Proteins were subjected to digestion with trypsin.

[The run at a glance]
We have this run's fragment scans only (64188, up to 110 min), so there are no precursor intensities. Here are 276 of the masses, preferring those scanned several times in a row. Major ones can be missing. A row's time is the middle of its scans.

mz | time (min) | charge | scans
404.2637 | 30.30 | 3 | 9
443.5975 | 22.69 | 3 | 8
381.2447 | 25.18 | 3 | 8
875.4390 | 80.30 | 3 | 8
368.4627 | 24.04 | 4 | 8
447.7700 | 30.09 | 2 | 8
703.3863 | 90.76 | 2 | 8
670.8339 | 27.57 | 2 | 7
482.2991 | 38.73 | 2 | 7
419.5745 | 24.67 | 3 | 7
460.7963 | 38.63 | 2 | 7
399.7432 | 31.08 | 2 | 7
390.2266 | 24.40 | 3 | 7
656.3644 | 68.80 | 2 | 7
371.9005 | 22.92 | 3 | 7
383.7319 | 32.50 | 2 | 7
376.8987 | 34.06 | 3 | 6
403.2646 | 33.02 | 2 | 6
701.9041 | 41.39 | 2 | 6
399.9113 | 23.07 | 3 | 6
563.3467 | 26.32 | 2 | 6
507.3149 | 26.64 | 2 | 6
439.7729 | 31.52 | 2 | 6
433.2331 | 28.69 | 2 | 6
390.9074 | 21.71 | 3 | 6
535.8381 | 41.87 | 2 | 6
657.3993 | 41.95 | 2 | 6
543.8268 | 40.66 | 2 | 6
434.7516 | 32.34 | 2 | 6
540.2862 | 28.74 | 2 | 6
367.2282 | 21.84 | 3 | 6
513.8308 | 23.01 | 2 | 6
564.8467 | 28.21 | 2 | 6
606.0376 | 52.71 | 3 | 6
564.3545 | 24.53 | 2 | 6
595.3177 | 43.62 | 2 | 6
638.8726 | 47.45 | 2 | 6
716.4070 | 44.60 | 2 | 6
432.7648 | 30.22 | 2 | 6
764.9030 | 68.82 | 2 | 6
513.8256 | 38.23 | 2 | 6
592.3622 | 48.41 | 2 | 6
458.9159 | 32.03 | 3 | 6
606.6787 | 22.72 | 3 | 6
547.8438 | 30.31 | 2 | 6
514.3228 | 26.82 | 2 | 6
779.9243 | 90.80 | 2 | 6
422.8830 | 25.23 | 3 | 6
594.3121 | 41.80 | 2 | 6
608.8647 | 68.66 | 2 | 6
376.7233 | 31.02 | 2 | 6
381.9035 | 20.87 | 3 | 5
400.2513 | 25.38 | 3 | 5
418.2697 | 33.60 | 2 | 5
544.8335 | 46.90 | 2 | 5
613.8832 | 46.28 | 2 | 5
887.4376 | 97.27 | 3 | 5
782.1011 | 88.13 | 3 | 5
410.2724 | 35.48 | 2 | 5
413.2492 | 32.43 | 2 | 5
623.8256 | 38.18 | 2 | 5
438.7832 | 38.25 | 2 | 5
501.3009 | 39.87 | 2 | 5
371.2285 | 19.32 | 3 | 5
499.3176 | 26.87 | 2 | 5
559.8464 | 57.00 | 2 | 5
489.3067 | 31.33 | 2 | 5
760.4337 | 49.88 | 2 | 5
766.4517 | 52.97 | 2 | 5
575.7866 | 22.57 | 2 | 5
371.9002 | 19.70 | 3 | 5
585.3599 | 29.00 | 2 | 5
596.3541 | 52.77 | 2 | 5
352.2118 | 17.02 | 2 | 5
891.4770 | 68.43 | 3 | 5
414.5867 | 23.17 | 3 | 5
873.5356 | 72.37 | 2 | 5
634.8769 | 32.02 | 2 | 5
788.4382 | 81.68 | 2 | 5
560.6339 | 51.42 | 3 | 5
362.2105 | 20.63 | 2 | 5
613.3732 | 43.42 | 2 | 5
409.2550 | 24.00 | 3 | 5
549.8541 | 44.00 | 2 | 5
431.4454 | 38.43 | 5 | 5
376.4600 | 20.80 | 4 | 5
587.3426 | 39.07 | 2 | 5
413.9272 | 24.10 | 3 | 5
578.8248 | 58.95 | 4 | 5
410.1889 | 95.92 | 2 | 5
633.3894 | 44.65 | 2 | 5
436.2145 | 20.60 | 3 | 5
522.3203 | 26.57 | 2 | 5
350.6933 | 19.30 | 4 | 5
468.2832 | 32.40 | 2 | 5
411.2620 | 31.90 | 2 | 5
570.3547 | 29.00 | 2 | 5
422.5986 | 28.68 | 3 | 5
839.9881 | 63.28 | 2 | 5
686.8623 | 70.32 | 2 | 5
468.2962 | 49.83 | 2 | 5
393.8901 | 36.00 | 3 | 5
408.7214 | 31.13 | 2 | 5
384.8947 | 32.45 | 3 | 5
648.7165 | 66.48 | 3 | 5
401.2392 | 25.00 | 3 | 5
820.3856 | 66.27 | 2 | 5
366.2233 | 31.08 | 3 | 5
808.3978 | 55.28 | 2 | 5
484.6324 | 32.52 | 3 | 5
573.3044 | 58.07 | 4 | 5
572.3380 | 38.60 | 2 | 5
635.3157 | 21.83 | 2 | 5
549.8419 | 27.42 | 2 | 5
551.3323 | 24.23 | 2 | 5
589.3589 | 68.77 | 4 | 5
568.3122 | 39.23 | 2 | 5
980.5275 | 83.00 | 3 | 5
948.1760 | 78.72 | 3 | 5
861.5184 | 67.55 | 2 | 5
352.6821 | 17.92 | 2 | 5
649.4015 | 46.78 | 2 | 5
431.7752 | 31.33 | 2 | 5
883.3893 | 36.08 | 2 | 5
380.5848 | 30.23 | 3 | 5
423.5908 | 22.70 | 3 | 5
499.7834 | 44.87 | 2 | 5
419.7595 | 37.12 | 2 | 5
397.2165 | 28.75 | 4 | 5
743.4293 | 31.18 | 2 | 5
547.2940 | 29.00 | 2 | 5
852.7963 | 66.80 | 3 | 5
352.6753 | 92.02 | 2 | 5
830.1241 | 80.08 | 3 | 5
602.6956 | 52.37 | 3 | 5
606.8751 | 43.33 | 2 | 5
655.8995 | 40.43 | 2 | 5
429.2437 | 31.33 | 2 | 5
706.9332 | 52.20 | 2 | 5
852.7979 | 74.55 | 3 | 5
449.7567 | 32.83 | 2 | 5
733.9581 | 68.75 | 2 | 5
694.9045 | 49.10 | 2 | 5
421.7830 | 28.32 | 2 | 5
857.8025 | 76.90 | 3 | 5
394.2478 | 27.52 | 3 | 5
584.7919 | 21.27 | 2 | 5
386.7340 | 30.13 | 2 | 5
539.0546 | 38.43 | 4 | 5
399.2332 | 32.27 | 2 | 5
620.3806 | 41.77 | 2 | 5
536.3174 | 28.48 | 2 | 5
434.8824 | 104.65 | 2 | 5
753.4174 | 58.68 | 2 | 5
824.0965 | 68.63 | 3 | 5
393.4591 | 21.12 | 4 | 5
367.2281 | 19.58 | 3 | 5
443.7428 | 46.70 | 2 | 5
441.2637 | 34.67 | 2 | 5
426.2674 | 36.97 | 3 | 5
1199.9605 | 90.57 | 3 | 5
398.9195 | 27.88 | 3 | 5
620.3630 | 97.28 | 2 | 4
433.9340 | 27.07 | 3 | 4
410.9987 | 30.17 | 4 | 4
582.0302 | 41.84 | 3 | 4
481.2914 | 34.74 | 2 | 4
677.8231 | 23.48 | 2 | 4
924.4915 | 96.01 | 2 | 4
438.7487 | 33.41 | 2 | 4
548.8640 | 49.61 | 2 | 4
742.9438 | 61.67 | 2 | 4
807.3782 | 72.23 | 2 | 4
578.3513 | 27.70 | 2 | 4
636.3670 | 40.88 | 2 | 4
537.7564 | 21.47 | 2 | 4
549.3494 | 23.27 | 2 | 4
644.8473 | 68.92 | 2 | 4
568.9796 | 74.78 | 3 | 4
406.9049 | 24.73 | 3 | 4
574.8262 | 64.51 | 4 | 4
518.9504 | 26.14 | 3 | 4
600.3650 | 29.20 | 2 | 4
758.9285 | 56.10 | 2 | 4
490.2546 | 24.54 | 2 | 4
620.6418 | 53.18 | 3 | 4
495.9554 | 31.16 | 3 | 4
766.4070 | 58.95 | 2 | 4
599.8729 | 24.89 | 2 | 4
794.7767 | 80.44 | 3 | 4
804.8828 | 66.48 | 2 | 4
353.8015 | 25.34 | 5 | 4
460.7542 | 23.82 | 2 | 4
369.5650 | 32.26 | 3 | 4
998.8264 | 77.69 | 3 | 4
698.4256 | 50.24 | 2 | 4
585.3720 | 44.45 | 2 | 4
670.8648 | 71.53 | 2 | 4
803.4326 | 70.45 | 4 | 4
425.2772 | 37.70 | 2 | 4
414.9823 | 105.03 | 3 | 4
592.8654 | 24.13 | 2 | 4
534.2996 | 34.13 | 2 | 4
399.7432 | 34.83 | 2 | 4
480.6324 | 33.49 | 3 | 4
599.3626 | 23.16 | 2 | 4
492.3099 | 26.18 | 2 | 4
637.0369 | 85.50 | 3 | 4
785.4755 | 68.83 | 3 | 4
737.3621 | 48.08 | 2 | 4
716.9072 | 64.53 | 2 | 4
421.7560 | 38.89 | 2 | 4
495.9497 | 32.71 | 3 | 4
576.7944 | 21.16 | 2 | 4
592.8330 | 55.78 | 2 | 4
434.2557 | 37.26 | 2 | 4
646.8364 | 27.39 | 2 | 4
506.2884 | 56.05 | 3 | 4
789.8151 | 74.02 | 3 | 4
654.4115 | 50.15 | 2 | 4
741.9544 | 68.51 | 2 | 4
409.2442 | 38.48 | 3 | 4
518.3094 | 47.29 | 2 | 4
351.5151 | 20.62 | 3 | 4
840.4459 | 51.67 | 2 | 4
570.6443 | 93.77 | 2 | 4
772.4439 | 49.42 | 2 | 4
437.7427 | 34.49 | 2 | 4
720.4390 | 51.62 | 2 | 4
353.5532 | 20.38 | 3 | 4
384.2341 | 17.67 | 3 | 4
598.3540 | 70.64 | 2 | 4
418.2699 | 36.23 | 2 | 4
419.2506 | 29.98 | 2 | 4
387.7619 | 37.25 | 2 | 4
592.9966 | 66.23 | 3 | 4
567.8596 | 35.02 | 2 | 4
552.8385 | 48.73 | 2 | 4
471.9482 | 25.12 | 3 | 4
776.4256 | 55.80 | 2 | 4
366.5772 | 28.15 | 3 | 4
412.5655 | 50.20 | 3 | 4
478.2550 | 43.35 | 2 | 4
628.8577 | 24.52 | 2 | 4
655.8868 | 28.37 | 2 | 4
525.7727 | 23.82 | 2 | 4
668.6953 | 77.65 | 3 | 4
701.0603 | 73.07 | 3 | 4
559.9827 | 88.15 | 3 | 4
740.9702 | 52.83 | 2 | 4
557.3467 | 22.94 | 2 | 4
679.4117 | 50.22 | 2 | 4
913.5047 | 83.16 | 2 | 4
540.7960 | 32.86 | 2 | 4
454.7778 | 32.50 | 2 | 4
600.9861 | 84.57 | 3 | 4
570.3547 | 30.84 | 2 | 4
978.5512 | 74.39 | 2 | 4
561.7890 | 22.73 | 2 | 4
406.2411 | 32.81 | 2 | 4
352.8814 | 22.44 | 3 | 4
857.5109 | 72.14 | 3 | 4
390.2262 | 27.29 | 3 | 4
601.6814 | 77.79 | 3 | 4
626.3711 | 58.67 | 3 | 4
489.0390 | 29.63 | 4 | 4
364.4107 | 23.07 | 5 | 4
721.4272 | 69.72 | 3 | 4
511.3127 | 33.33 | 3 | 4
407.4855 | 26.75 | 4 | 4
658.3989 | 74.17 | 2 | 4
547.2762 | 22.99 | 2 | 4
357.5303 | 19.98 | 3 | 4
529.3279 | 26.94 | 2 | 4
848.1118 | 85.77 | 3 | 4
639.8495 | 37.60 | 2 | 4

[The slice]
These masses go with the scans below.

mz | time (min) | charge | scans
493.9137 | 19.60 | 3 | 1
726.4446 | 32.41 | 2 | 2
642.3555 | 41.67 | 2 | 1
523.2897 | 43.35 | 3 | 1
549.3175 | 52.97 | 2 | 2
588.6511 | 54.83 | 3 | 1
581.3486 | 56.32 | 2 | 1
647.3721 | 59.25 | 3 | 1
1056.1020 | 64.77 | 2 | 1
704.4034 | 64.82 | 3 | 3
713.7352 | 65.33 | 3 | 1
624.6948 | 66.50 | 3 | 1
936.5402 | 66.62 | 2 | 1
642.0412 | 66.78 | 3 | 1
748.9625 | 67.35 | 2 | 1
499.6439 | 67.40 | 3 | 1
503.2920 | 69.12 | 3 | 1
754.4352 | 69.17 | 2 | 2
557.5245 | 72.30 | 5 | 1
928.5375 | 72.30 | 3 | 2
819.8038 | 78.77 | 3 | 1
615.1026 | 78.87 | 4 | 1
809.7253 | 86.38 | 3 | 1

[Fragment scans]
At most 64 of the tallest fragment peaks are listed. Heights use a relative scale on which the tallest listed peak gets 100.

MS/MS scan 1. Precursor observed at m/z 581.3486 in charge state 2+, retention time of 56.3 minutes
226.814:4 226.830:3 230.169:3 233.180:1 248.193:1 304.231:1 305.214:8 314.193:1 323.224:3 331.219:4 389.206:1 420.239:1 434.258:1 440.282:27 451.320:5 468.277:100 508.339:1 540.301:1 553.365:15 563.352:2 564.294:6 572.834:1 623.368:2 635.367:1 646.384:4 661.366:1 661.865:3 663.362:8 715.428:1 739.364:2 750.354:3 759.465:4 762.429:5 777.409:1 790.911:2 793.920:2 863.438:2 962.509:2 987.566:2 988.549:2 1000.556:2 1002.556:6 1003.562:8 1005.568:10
Annotation: 646.384 (b4), 759.465 (b5), 987.566 (b7), 572.834 (p-17^2+), 305.214 (cleaved tag)
What it could be:
1. [TMTpro]-NGGLLLDR - 0.40

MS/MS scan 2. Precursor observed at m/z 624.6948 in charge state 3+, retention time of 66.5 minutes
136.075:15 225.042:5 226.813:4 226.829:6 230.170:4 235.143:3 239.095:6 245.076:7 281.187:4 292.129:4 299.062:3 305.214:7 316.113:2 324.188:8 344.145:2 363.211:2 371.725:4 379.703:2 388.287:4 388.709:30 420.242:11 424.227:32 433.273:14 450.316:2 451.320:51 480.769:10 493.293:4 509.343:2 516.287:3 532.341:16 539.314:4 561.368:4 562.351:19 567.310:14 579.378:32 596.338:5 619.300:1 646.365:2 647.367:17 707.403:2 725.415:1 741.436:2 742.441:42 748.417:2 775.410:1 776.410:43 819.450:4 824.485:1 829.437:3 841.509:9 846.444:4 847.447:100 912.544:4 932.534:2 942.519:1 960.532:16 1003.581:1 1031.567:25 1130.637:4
Annotation: 451.320 (y1), 579.378 (y2), 742.441 (y3), 371.725 (y3^2+), 841.509 (y4), 912.544 (y5), 433.273 (b1), 532.341 (b2), 647.367 (b3), 776.410 (b4), 847.447 (b5), 960.532 (b6), 1031.567 (b7), 1130.637 (b8), 561.368 (y2-18), 562.351 (y2-17), 725.415 (y3-17), 363.211 (y3-17^2+), 824.485 (y4-17), 829.437 (b5-18), 942.519 (b6-18), 748.417 (a4), 819.450 (a5), 932.534 (a6), 245.076 (int(DE)), 292.129 (int(YQ)), 316.113 (int(DEA)), 344.145 (int(VDE)), 136.075 (imm(Y)), 305.214 (cleaved tag)
What it could be:
1. [TMTpro]-QVDEALAVYQK[TMTpro] - 0.99

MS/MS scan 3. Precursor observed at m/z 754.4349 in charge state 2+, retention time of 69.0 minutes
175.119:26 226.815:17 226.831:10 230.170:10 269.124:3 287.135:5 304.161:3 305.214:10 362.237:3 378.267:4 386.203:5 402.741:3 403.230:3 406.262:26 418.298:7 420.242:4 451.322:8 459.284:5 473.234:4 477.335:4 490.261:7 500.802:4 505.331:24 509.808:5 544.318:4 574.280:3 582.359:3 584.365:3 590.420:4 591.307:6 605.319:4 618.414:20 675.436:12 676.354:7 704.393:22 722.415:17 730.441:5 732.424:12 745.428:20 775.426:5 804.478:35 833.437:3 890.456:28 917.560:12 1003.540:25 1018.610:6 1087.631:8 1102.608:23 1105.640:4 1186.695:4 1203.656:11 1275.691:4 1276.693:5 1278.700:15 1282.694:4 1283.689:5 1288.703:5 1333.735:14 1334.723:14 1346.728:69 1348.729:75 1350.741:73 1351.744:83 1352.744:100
Annotation: 175.119 (y1), 304.161 (y2), 403.230 (y3), 490.261 (y4), 591.307 (y5), 704.393 (y6), 833.437 (y7), 890.456 (y8), 1003.540 (y9), 1102.608 (y10), 406.262 (b1), 505.331 (b2), 618.414 (b3), 675.436 (b4), 804.478 (b5), 917.560 (b6), 1018.610 (b7), 1105.640 (b8), 287.135 (y2-17), 386.203 (y3-17), 473.234 (y4-17), 574.280 (y5-17), 1087.631 (b8-18), 1186.695 (b9-18), 378.267 (a1), 477.335 (a2), 590.420 (a3), 745.428 (p-18^2+), 305.214 (cleaved tag)
What it could be:
1. [TMTpro]-TVIGEITSVER - 0.99

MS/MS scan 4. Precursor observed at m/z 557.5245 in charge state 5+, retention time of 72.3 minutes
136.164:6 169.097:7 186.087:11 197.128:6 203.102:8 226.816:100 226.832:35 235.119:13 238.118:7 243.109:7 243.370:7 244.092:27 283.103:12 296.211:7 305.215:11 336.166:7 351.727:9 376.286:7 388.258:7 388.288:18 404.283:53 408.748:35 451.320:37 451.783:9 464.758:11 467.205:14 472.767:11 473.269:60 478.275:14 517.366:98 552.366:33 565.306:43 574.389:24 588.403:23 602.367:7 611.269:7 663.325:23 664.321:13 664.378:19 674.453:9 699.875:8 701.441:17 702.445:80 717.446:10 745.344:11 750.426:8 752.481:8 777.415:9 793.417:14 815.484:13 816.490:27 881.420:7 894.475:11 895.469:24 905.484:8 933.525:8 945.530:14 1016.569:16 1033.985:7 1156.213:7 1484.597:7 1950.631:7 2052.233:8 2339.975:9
Annotation: 451.320 (y1), 552.366 (y2), 752.481 (y4), 404.283 (b1), 517.366 (b2), 588.403 (b3), 717.446 (b4), 1016.569 (b14^2+), 451.783 (y6-18^2+), 376.286 (a1), 243.109 (int(GNA)), 305.215 (cleaved tag)
What it could be:
1. [TMTpro]-VLAEGNADEK[TMTpro]LDPASLTK[TMTpro] - 0.90

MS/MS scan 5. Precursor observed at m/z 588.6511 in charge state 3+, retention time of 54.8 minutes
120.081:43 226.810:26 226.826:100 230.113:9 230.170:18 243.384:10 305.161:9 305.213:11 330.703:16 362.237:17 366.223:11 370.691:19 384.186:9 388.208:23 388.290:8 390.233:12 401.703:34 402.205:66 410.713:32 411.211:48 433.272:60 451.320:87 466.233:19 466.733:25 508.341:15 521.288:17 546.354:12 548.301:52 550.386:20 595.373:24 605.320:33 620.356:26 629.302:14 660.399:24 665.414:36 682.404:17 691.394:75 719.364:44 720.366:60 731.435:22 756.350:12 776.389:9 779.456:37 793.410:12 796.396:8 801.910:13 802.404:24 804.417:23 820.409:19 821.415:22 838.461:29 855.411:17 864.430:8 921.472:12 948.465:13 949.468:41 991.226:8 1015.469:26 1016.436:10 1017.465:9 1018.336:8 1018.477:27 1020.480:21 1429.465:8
Annotation: 451.320 (y1), 508.341 (y2), 595.373 (y3), 682.404 (y4), 779.456 (y5), 390.233 (y5^2+), 521.288 (b2), 620.356 (b3), 691.394 (b4), 838.461 (b5), 120.081 (imm(F)), 305.213 (cleaved tag)
What it could be:
1. [TMTpro]-DTVAFM[Oxidation]PSSGK[TMTpro] - 0.90

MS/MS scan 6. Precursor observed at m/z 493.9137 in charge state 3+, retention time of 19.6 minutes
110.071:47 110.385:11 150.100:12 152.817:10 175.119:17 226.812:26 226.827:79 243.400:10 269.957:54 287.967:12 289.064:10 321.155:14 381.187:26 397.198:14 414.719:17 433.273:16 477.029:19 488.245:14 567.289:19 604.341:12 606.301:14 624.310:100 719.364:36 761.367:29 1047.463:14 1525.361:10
Annotation: 175.119 (y1), 567.289 (y4), 624.310 (y5), 761.367 (y6), 381.187 (y6^2+), 1047.463 (y9), 433.273 (b1), 604.341 (b3), 719.364 (b4), 321.155 (y2-17), 606.301 (y5-18), 110.071 (imm(H))
What it could be:
1. [TMTpro]-QGNDHGTQYR - 0.99

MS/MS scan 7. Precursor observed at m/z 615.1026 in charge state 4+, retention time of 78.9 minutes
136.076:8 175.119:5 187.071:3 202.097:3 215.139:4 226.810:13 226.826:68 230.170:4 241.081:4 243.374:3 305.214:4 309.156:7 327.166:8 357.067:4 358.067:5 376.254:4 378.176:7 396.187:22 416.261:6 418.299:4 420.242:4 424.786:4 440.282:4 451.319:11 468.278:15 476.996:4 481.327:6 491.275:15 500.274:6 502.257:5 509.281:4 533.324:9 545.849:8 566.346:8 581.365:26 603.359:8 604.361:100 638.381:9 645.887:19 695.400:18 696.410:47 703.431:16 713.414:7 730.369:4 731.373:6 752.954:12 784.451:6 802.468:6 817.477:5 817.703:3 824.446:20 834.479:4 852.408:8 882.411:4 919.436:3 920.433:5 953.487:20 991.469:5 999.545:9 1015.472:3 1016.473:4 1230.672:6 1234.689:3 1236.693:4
Annotation: 175.119 (y1), 416.261 (y4), 424.786 (y5^2+), 481.327 (y6^2+), 545.849 (y7^2+), 645.887 (y9^2+), 696.410 (y10^2+), 752.954 (y11^2+), 817.477 (y12^2+), 468.278 (b1), 581.365 (b2), 638.381 (b3), 695.400 (b4), 824.446 (b5), 953.487 (b6), 440.282 (a1), 136.076 (imm(Y)), 305.214 (cleaved tag)
What it could be:
1. [TMTpro]-YLGGEELTEAEIK[TMTpro]GALR - 0.99

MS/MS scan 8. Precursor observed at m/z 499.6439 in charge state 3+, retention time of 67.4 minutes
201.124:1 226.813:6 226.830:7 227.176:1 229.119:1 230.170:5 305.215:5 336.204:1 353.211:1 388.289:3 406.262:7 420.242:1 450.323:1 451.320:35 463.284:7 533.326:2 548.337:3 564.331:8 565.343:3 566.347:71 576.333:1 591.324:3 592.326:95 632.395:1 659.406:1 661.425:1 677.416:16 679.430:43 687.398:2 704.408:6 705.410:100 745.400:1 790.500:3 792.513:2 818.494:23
Annotation: 451.320 (y1), 566.347 (y2), 679.430 (y3), 792.513 (y4), 406.262 (b1), 463.284 (b2), 592.326 (b3), 705.410 (b4), 818.494 (b5), 548.337 (y2-18), 661.425 (y3-18), 687.398 (b4-18), 564.331 (a3), 677.416 (a4), 790.500 (a5), 201.124 (int(LD-28)), 227.176 (int(LI)), 229.119 (int(LD)), 305.215 (cleaved tag)
What it could be:
1. [TMTpro]-TGELILDK[TMTpro] - 0.99

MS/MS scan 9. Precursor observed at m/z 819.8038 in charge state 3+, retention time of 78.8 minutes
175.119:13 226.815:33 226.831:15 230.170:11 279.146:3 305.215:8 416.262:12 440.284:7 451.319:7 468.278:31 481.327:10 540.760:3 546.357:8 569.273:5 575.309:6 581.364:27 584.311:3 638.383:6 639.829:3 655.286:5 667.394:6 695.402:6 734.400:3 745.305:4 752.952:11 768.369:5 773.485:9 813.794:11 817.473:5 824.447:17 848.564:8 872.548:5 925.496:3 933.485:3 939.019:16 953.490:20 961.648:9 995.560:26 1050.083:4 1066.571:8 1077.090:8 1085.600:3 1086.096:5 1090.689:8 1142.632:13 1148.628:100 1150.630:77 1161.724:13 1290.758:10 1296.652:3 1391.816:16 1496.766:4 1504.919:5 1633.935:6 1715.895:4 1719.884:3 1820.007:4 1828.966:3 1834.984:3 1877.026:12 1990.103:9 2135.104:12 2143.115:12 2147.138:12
The same neutral mass as scan 7, in a different charge state and at about the same time. The peaks in common include scan 7's b4, b5, b6, y1, y4, y6^2+, y11^2+ and y12^2+.
Annotation: 175.119 (y1), 416.262 (y4), 848.564 (y5), 961.648 (y6), 481.327 (y6^2+), 1090.689 (y7), 1161.724 (y8), 1290.758 (y9), 1391.816 (y10), 752.952 (y11^2+), 1633.935 (y12), 817.473 (y12^2+), 1820.007 (y14), 1877.026 (y15), 939.019 (y15^2+), 1990.103 (y16), 995.560 (y16^2+), 468.278 (b1), 581.364 (b2), 638.383 (b3), 695.402 (b4), 824.447 (b5), 953.490 (b6), 1066.571 (b7), 1296.652 (b9), 1050.083 (b14^2+), 1085.600 (b15^2+), 1077.090 (b15-17^2+), 440.284 (a1), 925.496 (a6), 813.794 (p-18^3+), 305.215 (cleaved tag), 1086.096 (b15^2+ iso1)
What it could be:
1. [TMTpro]-YLGGEELTEAEIK[TMTpro]GALR - 0.90

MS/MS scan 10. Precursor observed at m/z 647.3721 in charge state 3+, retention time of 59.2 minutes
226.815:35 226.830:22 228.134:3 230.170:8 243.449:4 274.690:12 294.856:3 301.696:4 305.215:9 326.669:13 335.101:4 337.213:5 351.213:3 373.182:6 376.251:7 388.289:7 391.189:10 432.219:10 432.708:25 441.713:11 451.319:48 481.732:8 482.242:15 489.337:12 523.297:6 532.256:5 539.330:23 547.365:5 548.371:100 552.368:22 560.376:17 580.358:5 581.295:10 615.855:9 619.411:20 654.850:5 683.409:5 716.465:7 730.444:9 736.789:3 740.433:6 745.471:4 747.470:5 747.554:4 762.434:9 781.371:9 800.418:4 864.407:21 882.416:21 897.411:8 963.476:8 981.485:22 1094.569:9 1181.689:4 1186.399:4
Annotation: 451.319 (y1), 548.371 (y2), 274.690 (y2^2+), 619.411 (y3), 747.470 (y4), 581.295 (b2), 781.371 (b4), 882.416 (b5), 981.485 (b6), 1094.569 (b7), 301.696 (y3-17^2+), 730.444 (y4-17), 864.407 (b5-18), 963.476 (b6-18), 228.134 (int(VQ)), 305.215 (cleaved tag)
What it could be:
1. [TMTpro]-M[Oxidation]EAETVIVQAPK[TMTpro] - 0.99

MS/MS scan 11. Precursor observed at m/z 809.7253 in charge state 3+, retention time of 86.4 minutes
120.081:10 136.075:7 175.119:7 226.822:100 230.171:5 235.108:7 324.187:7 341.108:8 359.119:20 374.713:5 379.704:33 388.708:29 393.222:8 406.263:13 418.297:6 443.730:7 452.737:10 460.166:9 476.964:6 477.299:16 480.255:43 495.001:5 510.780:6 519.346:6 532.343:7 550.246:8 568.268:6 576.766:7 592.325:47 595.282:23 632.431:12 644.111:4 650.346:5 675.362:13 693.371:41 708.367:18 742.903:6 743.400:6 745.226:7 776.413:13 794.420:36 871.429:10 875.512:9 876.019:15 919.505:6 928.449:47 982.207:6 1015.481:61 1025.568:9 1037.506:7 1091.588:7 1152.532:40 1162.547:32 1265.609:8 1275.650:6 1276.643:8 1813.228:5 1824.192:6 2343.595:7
Annotation: 175.119 (y1), 393.222 (y3), 480.255 (y4), 595.282 (y5), 708.367 (y6), 871.429 (y7), 928.449 (y8), 1015.481 (y9), 1162.547 (y10), 406.263 (b1), 477.299 (b2), 592.325 (b3), 693.371 (b4), 794.420 (b5), 1037.506 (b7), 1152.532 (b8), 1265.609 (b9), 675.362 (b4-18), 776.413 (b5-18), 235.108 (int(FS)), 359.119 (int(QDD)), 460.166 (int(TQDD)), 120.081 (imm(F)), 136.075 (imm(Y))
What it could be:
1. [TMTpro]-TADTTQDDLFSGYLDSFAR - 0.99

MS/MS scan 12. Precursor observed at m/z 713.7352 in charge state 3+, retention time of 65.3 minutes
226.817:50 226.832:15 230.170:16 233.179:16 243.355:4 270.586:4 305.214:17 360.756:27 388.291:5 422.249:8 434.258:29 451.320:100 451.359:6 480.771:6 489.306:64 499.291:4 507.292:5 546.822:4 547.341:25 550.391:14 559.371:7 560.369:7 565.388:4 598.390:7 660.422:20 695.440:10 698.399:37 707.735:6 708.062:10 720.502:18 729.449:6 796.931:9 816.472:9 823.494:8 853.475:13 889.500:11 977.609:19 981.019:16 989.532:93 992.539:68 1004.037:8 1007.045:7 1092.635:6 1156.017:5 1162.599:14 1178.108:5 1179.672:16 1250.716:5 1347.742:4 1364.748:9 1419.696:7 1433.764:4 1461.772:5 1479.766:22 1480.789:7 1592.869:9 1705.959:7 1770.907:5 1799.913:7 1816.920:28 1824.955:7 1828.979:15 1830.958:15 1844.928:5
Annotation: 720.502 (y3), 360.756 (y3^2+), 977.609 (y6), 489.306 (y6^2+), 1092.635 (y7), 546.822 (y7^2+), 1179.672 (y8), 1250.716 (y9), 1364.748 (y10), 1479.766 (y11), 1592.869 (y12), 796.931 (y12^2+), 1705.959 (y13), 853.475 (y13^2+), 434.258 (b1), 547.341 (b2), 660.422 (b3), 889.500 (b5), 1162.599 (b8), 1419.696 (b11), 1347.742 (y10-17), 1461.772 (y11-18), 707.735 (p-18^3+), 708.062 (p-17^3+), 305.214 (cleaved tag)
What it could be:
1. [TMTpro]-ELIS[Formyl]NASDAADK[TMTpro]LR - 0.85

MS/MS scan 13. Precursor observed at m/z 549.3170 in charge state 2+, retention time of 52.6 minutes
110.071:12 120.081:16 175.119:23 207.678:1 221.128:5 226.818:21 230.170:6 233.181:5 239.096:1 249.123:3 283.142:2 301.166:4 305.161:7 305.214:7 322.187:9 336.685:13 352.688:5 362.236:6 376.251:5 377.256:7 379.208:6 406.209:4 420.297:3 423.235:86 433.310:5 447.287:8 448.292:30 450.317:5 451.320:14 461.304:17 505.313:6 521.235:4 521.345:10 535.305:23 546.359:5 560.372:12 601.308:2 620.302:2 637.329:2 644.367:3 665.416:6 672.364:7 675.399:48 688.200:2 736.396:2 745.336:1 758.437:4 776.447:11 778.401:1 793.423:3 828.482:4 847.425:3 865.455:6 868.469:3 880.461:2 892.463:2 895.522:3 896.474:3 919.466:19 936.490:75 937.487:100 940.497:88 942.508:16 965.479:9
Annotation: 175.119 (y1), 322.187 (y2), 423.235 (y3), 637.329 (y5), 736.396 (y6), 362.236 (b1), 461.304 (b2), 560.372 (b3), 675.399 (b4), 776.447 (b5), 305.161 (y2-17), 406.209 (y3-17), 521.235 (y4-17), 620.302 (y5-17), 758.437 (b5-18), 433.310 (a2), 120.081 (imm(F)), 305.214 (cleaved tag)
What it could be:
1. [TMTpro]-GVVDTFR - 0.99

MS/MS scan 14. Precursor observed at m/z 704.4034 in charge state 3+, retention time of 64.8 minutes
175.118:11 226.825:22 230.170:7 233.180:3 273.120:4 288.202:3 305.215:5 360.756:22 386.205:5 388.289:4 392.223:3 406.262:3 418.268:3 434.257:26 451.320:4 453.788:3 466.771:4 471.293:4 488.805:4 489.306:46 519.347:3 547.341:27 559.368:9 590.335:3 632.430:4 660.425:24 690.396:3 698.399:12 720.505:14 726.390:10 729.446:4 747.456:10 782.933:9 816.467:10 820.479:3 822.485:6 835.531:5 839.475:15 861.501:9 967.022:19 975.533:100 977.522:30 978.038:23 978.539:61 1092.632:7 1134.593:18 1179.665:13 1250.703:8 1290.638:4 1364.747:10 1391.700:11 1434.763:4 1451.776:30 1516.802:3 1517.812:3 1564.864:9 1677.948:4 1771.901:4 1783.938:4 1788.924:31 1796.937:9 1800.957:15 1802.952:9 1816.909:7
Compared with scan 12, this peptide measures about 28.00 Da lighter. Shared peaks include that scan's b3, y3, y3^2+, y6^2+, y7, y8, y9 and y10. Moved by the same mass: scan 12's b5 to 861.501, b8 to 1134.593, b11 to 1391.700, y11 to 1451.776, y12 to 1564.864.
Annotation: 175.118 (y1), 288.202 (y2), 720.505 (y3), 360.756 (y3^2+), 835.531 (y4), 418.268 (y4^2+), 453.788 (y5^2+), 489.306 (y6^2+), 1092.632 (y7), 1179.665 (y8), 590.335 (y8^2+), 1250.703 (y9), 1364.747 (y10), 1451.776 (y11), 726.390 (y11^2+), 1564.864 (y12), 782.933 (y12^2+), 1677.948 (y13), 839.475 (y13^2+), 434.257 (b1), 547.341 (b2), 660.425 (b3), 747.456 (b4), 861.501 (b5), 1134.593 (b8), 1391.700 (b11), 1434.763 (y11-17), 729.446 (b4-18), 406.262 (a1), 519.347 (a2), 632.430 (a3), 698.399 (p-18^3+), 273.120 (int(SNA)), 386.205 (int(ISNA)), 305.215 (cleaved tag)
What it could be:
1. [TMTpro]-ELISNASDAADK[TMTpro]LR - 0.99

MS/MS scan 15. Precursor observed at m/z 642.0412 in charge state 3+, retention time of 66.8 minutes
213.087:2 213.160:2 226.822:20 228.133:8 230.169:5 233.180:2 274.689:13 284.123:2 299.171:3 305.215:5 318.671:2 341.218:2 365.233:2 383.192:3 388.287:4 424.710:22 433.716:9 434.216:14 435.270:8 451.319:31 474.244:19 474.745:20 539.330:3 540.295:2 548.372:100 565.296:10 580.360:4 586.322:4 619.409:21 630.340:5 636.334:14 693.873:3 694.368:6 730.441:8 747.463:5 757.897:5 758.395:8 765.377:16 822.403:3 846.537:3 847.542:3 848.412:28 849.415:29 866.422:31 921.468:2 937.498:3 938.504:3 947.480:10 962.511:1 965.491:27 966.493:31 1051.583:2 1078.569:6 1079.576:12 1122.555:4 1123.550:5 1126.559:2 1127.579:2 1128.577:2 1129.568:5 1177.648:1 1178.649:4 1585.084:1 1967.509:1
Compared with scan 10, this peptide measures about 15.99 Da lighter. Recurring here: scan 10's y1, y2, y2^2+, y3 and y4. Shifted by that mass: that scan's b2 to 565.296, b4 to 765.377, b5 to 866.422, b6 to 965.491, b7 to 1078.569.
Annotation: 451.319 (y1), 548.372 (y2), 274.689 (y2^2+), 619.409 (y3), 747.463 (y4), 846.537 (y5), 565.296 (b2), 636.334 (b3), 765.377 (b4), 866.422 (b5), 965.491 (b6), 1078.569 (b7), 1177.648 (b8), 730.441 (y4-17), 848.412 (b5-18), 947.480 (b6-18), 937.498 (a6), 213.160 (int(VI)), 228.133 (int(VQ)), 299.171 (int(VQA)), 341.218 (int(IVQ)), 305.215 (cleaved tag), 847.542 (y5 iso1), 849.415 (b5-18 iso1), 966.493 (b6 iso1)
What it could be:
1. [TMTpro]-MEAETVIVQAPK[TMTpro] - 0.99

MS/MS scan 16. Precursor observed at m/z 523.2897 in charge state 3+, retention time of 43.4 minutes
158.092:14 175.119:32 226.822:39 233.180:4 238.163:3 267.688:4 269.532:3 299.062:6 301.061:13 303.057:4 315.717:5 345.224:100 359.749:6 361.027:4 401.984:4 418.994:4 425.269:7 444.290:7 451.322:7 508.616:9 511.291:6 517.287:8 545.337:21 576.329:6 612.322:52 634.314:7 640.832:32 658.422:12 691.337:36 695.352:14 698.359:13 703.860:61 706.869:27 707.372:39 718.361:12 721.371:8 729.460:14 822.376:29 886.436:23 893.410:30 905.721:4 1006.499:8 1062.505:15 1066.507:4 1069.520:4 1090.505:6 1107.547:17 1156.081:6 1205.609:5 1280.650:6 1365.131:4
Annotation: 175.119 (y1), 345.224 (y3), 634.314 (y6), 691.337 (y7), 822.376 (y8), 893.410 (y9), 1006.499 (y10), 1107.547 (y11), 511.291 (b7^2+), 612.322 (b9^2+), 1280.650 (b10), 640.832 (b10^2+), 158.092 (y1-17), 545.337 (b2-17), 658.422 (b3-17), 729.460 (b4-17), 517.287 (p-18^3+)
What it could be:
1. [TMTpro]-RTIAMGSSDGLR - 0.99

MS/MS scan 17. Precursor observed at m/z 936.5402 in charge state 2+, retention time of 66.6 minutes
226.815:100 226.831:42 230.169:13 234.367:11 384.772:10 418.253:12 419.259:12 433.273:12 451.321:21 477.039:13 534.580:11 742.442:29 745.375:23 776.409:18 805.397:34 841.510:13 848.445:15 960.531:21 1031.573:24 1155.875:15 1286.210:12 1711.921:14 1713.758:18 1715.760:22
Same neutral mass as scan 2, in a different charge state and at about the same time. Shared peaks include scan 2's b1, b4, b6, b7, y1, y3 and y4.
Annotation: 451.321 (y1), 742.442 (y3), 841.510 (y4), 433.273 (b1), 776.409 (b4), 960.531 (b6), 1031.573 (b7)
What it could be:
1. [TMTpro]-QVDEALAVYQK[TMTpro] - 0.99

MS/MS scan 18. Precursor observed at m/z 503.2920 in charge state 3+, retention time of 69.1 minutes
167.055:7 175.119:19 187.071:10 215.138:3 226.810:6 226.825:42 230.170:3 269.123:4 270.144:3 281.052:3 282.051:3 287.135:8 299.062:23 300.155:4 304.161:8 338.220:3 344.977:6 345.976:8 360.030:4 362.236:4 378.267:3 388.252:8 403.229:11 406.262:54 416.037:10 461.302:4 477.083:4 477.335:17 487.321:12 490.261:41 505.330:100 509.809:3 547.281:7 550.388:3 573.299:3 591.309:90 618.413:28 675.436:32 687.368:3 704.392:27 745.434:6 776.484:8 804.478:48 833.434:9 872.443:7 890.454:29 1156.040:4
Same neutral mass as scan 3, at another charge and at about the same time. Recurring here: scan 3's y1, y2, y3, y4, y5, y6, y7 and y8.
Annotation: 175.119 (y1), 304.161 (y2), 403.229 (y3), 490.261 (y4), 591.309 (y5), 704.392 (y6), 833.434 (y7), 890.454 (y8), 406.262 (b1), 505.330 (b2), 618.413 (b3), 675.436 (b4), 804.478 (b5), 287.135 (y2-17), 573.299 (y5-18), 687.368 (y6-17), 872.443 (y8-18), 487.321 (b2-18), 378.267 (a1), 477.335 (a2), 776.484 (a5), 187.071 (int(GE)), 215.138 (int(IT)), 300.155 (int(IGE))
What it could be:
1. [TMTpro]-TVIGEITSVER - 0.99

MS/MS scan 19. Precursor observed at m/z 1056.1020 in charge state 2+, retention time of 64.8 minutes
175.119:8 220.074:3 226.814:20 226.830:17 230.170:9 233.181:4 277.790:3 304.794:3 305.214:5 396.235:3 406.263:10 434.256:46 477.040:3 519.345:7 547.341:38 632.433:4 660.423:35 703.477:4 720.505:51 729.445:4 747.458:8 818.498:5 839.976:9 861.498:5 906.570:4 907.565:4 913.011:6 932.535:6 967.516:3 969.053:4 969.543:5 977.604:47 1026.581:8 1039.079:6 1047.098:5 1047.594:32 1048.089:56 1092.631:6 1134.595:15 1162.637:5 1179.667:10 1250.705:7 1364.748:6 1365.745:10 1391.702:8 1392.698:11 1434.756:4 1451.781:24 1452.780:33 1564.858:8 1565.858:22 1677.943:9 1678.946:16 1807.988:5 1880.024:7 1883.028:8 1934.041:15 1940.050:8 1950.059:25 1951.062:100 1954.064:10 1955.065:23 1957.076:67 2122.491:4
Same neutral mass as scan 14, at another charge and at about the same time. Shared peaks include that scan's y3, y7, y8, y9, y10, y11, y12 and y13.
Annotation: 175.119 (y1), 720.505 (y3), 906.570 (y5), 977.604 (y6), 1092.631 (y7), 1179.667 (y8), 1250.705 (y9), 1364.748 (y10), 1451.781 (y11), 1564.858 (y12), 1677.943 (y13), 434.256 (b1), 547.341 (b2), 660.423 (b3), 747.458 (b4), 861.498 (b5), 932.535 (b6), 1134.595 (b8), 1391.702 (b11), 969.053 (b13^2+), 703.477 (y3-17), 818.498 (y4-17), 1162.637 (y8-17), 1434.756 (y11-17), 729.445 (b4-18), 406.263 (a1), 519.345 (a2), 632.433 (a3), 1047.098 (p-18^2+), 1047.594 (p-17^2+), 305.214 (cleaved tag), 1048.089 (p-17^2+ iso1), 1392.698 (b11 iso1), 1452.780 (y11 iso1), 1678.946 (y13 iso1)
What it could be:
1. [TMTpro]-ELISNASDAADK[TMTpro]LR - 0.99

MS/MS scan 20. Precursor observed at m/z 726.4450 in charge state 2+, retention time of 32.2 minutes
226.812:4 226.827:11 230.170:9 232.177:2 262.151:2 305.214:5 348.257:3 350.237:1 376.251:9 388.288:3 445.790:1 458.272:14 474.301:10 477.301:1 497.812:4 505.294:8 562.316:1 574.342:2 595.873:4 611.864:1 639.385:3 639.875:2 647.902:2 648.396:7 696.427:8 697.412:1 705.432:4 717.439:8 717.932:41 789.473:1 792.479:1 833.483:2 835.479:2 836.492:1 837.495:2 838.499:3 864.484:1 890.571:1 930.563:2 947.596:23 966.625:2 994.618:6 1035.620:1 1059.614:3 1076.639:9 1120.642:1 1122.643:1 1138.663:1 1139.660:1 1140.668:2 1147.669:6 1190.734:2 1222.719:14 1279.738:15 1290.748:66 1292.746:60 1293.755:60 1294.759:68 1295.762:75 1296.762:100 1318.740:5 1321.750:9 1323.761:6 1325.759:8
Annotation: 262.151 (y2), 458.272 (y4), 890.571 (y5), 445.790 (y5^2+), 947.596 (y6), 474.301 (y6^2+), 1076.639 (y7), 376.251 (b1), 505.294 (b2), 562.316 (b3), 994.618 (b4), 497.812 (b4^2+), 1190.734 (b6), 595.873 (b6^2+), 639.385 (b7^2+), 930.563 (y6-17), 1059.614 (y7-17), 348.257 (a1), 477.301 (a2), 966.625 (a4), 717.439 (p-18^2+), 717.932 (p-17^2+), 305.214 (cleaved tag)
What it could be:
1. [TMTpro]-AEGK[TMTpro]PVSR - 0.99

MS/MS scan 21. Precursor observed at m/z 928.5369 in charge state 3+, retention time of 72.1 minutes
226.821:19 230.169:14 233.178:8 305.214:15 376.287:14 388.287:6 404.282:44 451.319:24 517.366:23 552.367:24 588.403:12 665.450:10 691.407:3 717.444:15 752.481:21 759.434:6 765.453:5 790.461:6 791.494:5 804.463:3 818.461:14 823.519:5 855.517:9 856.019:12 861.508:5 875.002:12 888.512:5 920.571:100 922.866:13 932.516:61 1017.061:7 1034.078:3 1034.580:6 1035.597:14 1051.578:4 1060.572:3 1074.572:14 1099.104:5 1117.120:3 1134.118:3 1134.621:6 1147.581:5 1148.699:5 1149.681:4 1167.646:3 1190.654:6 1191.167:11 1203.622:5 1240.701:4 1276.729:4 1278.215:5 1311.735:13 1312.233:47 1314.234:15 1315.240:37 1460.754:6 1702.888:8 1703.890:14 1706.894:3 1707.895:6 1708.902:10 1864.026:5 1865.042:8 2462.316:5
The same neutral mass as scan 4, in a different charge state and at about the same time. Recurring here: scan 4's b1, b2, b3, b4, y1, y2 and y4.
Annotation: 451.319 (y1), 552.367 (y2), 665.450 (y3), 752.481 (y4), 823.519 (y5), 920.571 (y6), 1035.597 (y7), 855.517 (y10^2+), 1034.078 (y14^2+), 1134.118 (y16^2+), 1190.654 (y17^2+), 404.282 (b1), 517.366 (b2), 588.403 (b3), 717.444 (b4), 888.512 (b6), 1074.572 (b8), 1203.622 (b9), 818.461 (b10^2+), 875.002 (b11^2+), 1864.026 (b12), 932.516 (b12^2+), 376.287 (a1), 922.866 (p-17^3+), 790.461 (int(DEK[TMTpro]L)), 305.214 (cleaved tag), 856.019 (y10^2+ iso1), 1034.580 (y14^2+ iso1), 1134.621 (y16^2+ iso1), 1865.042 (b12 iso1)
What it could be:
1. [TMTpro]-VLAEGNADEK[TMTpro]LDPASLTK[TMTpro] - 0.99

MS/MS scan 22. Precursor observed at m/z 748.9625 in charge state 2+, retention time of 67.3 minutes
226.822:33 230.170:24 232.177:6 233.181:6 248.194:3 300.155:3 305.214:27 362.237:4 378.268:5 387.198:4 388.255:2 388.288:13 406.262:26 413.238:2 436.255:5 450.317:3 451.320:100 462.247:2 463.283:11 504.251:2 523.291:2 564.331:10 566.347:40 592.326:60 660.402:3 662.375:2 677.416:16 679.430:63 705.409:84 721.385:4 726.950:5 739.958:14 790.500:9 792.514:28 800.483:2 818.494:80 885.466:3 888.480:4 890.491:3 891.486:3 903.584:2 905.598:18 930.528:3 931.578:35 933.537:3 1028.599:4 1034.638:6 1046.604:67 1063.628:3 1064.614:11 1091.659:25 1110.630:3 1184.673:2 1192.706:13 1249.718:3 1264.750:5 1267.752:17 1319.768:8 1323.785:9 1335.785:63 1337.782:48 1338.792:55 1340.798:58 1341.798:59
The same neutral mass as scan 8, in a different charge state and at about the same time. Recurring here: scan 8's b2, b3, b4, b5, y1, y2, y3 and y4.
Annotation: 451.320 (y1), 566.347 (y2), 679.430 (y3), 792.514 (y4), 905.598 (y5), 1034.638 (y6), 1091.659 (y7), 406.262 (b1), 463.283 (b2), 592.326 (b3), 705.409 (b4), 818.494 (b5), 931.578 (b6), 1046.604 (b7), 800.483 (b5-18), 1028.599 (b7-18), 378.268 (a1), 564.331 (a3), 677.416 (a4), 790.500 (a5), 903.584 (a6), 739.958 (p-18^2+), 300.155 (int(GEL)), 413.238 (int(GELI)), 305.214 (cleaved tag)
What it could be:
1. [TMTpro]-TGELILDK[TMTpro] - 0.99

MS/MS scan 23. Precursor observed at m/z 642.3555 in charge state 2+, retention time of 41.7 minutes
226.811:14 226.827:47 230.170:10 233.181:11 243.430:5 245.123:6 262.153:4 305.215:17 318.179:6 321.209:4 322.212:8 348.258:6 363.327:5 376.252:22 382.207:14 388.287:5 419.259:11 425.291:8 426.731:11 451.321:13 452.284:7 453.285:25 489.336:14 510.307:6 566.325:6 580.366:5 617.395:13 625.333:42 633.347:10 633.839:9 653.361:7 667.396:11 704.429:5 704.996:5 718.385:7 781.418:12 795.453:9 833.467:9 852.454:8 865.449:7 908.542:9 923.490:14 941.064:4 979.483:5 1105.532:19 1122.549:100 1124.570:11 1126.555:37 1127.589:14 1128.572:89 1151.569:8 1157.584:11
Annotation: 262.153 (y2), 718.385 (y7), 865.449 (y8), 419.259 (b1), 566.325 (b2), 653.361 (b3), 781.418 (b4), 852.454 (b5), 923.490 (b6), 245.123 (y2-17), 633.347 (p-18^2+), 633.839 (p-17^2+), 305.215 (cleaved tag)
What it could be:
1. [TMTpro]-NFSQAAVSR - 0.90

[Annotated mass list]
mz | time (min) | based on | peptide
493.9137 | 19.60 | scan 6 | [TMTpro]-QGNDHGTQYR
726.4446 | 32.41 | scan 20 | [TMTpro]-AEGK[TMTpro]PVSR
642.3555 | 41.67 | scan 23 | [TMTpro]-NFSQAAVSR
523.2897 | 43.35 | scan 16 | [TMTpro]-RTIAMGSSDGLR
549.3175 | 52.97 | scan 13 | [TMTpro]-GVVDTFR
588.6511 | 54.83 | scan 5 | [TMTpro]-DTVAFM[Oxidation]PSSGK[TMTpro]
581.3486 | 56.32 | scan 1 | [TMTpro]-NGGLLLDR (only a guess)
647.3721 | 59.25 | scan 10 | [TMTpro]-M[Oxidation]EAETVIVQAPK[TMTpro]
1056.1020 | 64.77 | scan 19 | [TMTpro]-ELISNASDAADK[TMTpro]LR
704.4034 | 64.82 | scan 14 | [TMTpro]-ELISNASDAADK[TMTpro]LR
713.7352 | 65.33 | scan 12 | [TMTpro]-ELIS[Formyl]NASDAADK[TMTpro]LR
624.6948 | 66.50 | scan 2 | [TMTpro]-QVDEALAVYQK[TMTpro]
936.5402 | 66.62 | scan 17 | [TMTpro]-QVDEALAVYQK[TMTpro]
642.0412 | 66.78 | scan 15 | [TMTpro]-MEAETVIVQAPK[TMTpro]
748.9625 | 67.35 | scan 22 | [TMTpro]-TGELILDK[TMTpro]
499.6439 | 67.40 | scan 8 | [TMTpro]-TGELILDK[TMTpro]
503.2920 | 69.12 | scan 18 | [TMTpro]-TVIGEITSVER
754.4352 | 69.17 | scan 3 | [TMTpro]-TVIGEITSVER
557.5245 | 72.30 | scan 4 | [TMTpro]-VLAEGNADEK[TMTpro]LDPASLTK[TMTpro]
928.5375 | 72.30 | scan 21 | [TMTpro]-VLAEGNADEK[TMTpro]LDPASLTK[TMTpro]
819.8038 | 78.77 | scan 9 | [TMTpro]-YLGGEELTEAEIK[TMTpro]GALR
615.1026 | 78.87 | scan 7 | [TMTpro]-YLGGEELTEAEIK[TMTpro]GALR
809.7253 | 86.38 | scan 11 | [TMTpro]-TADTTQDDLFSGYLDSFAR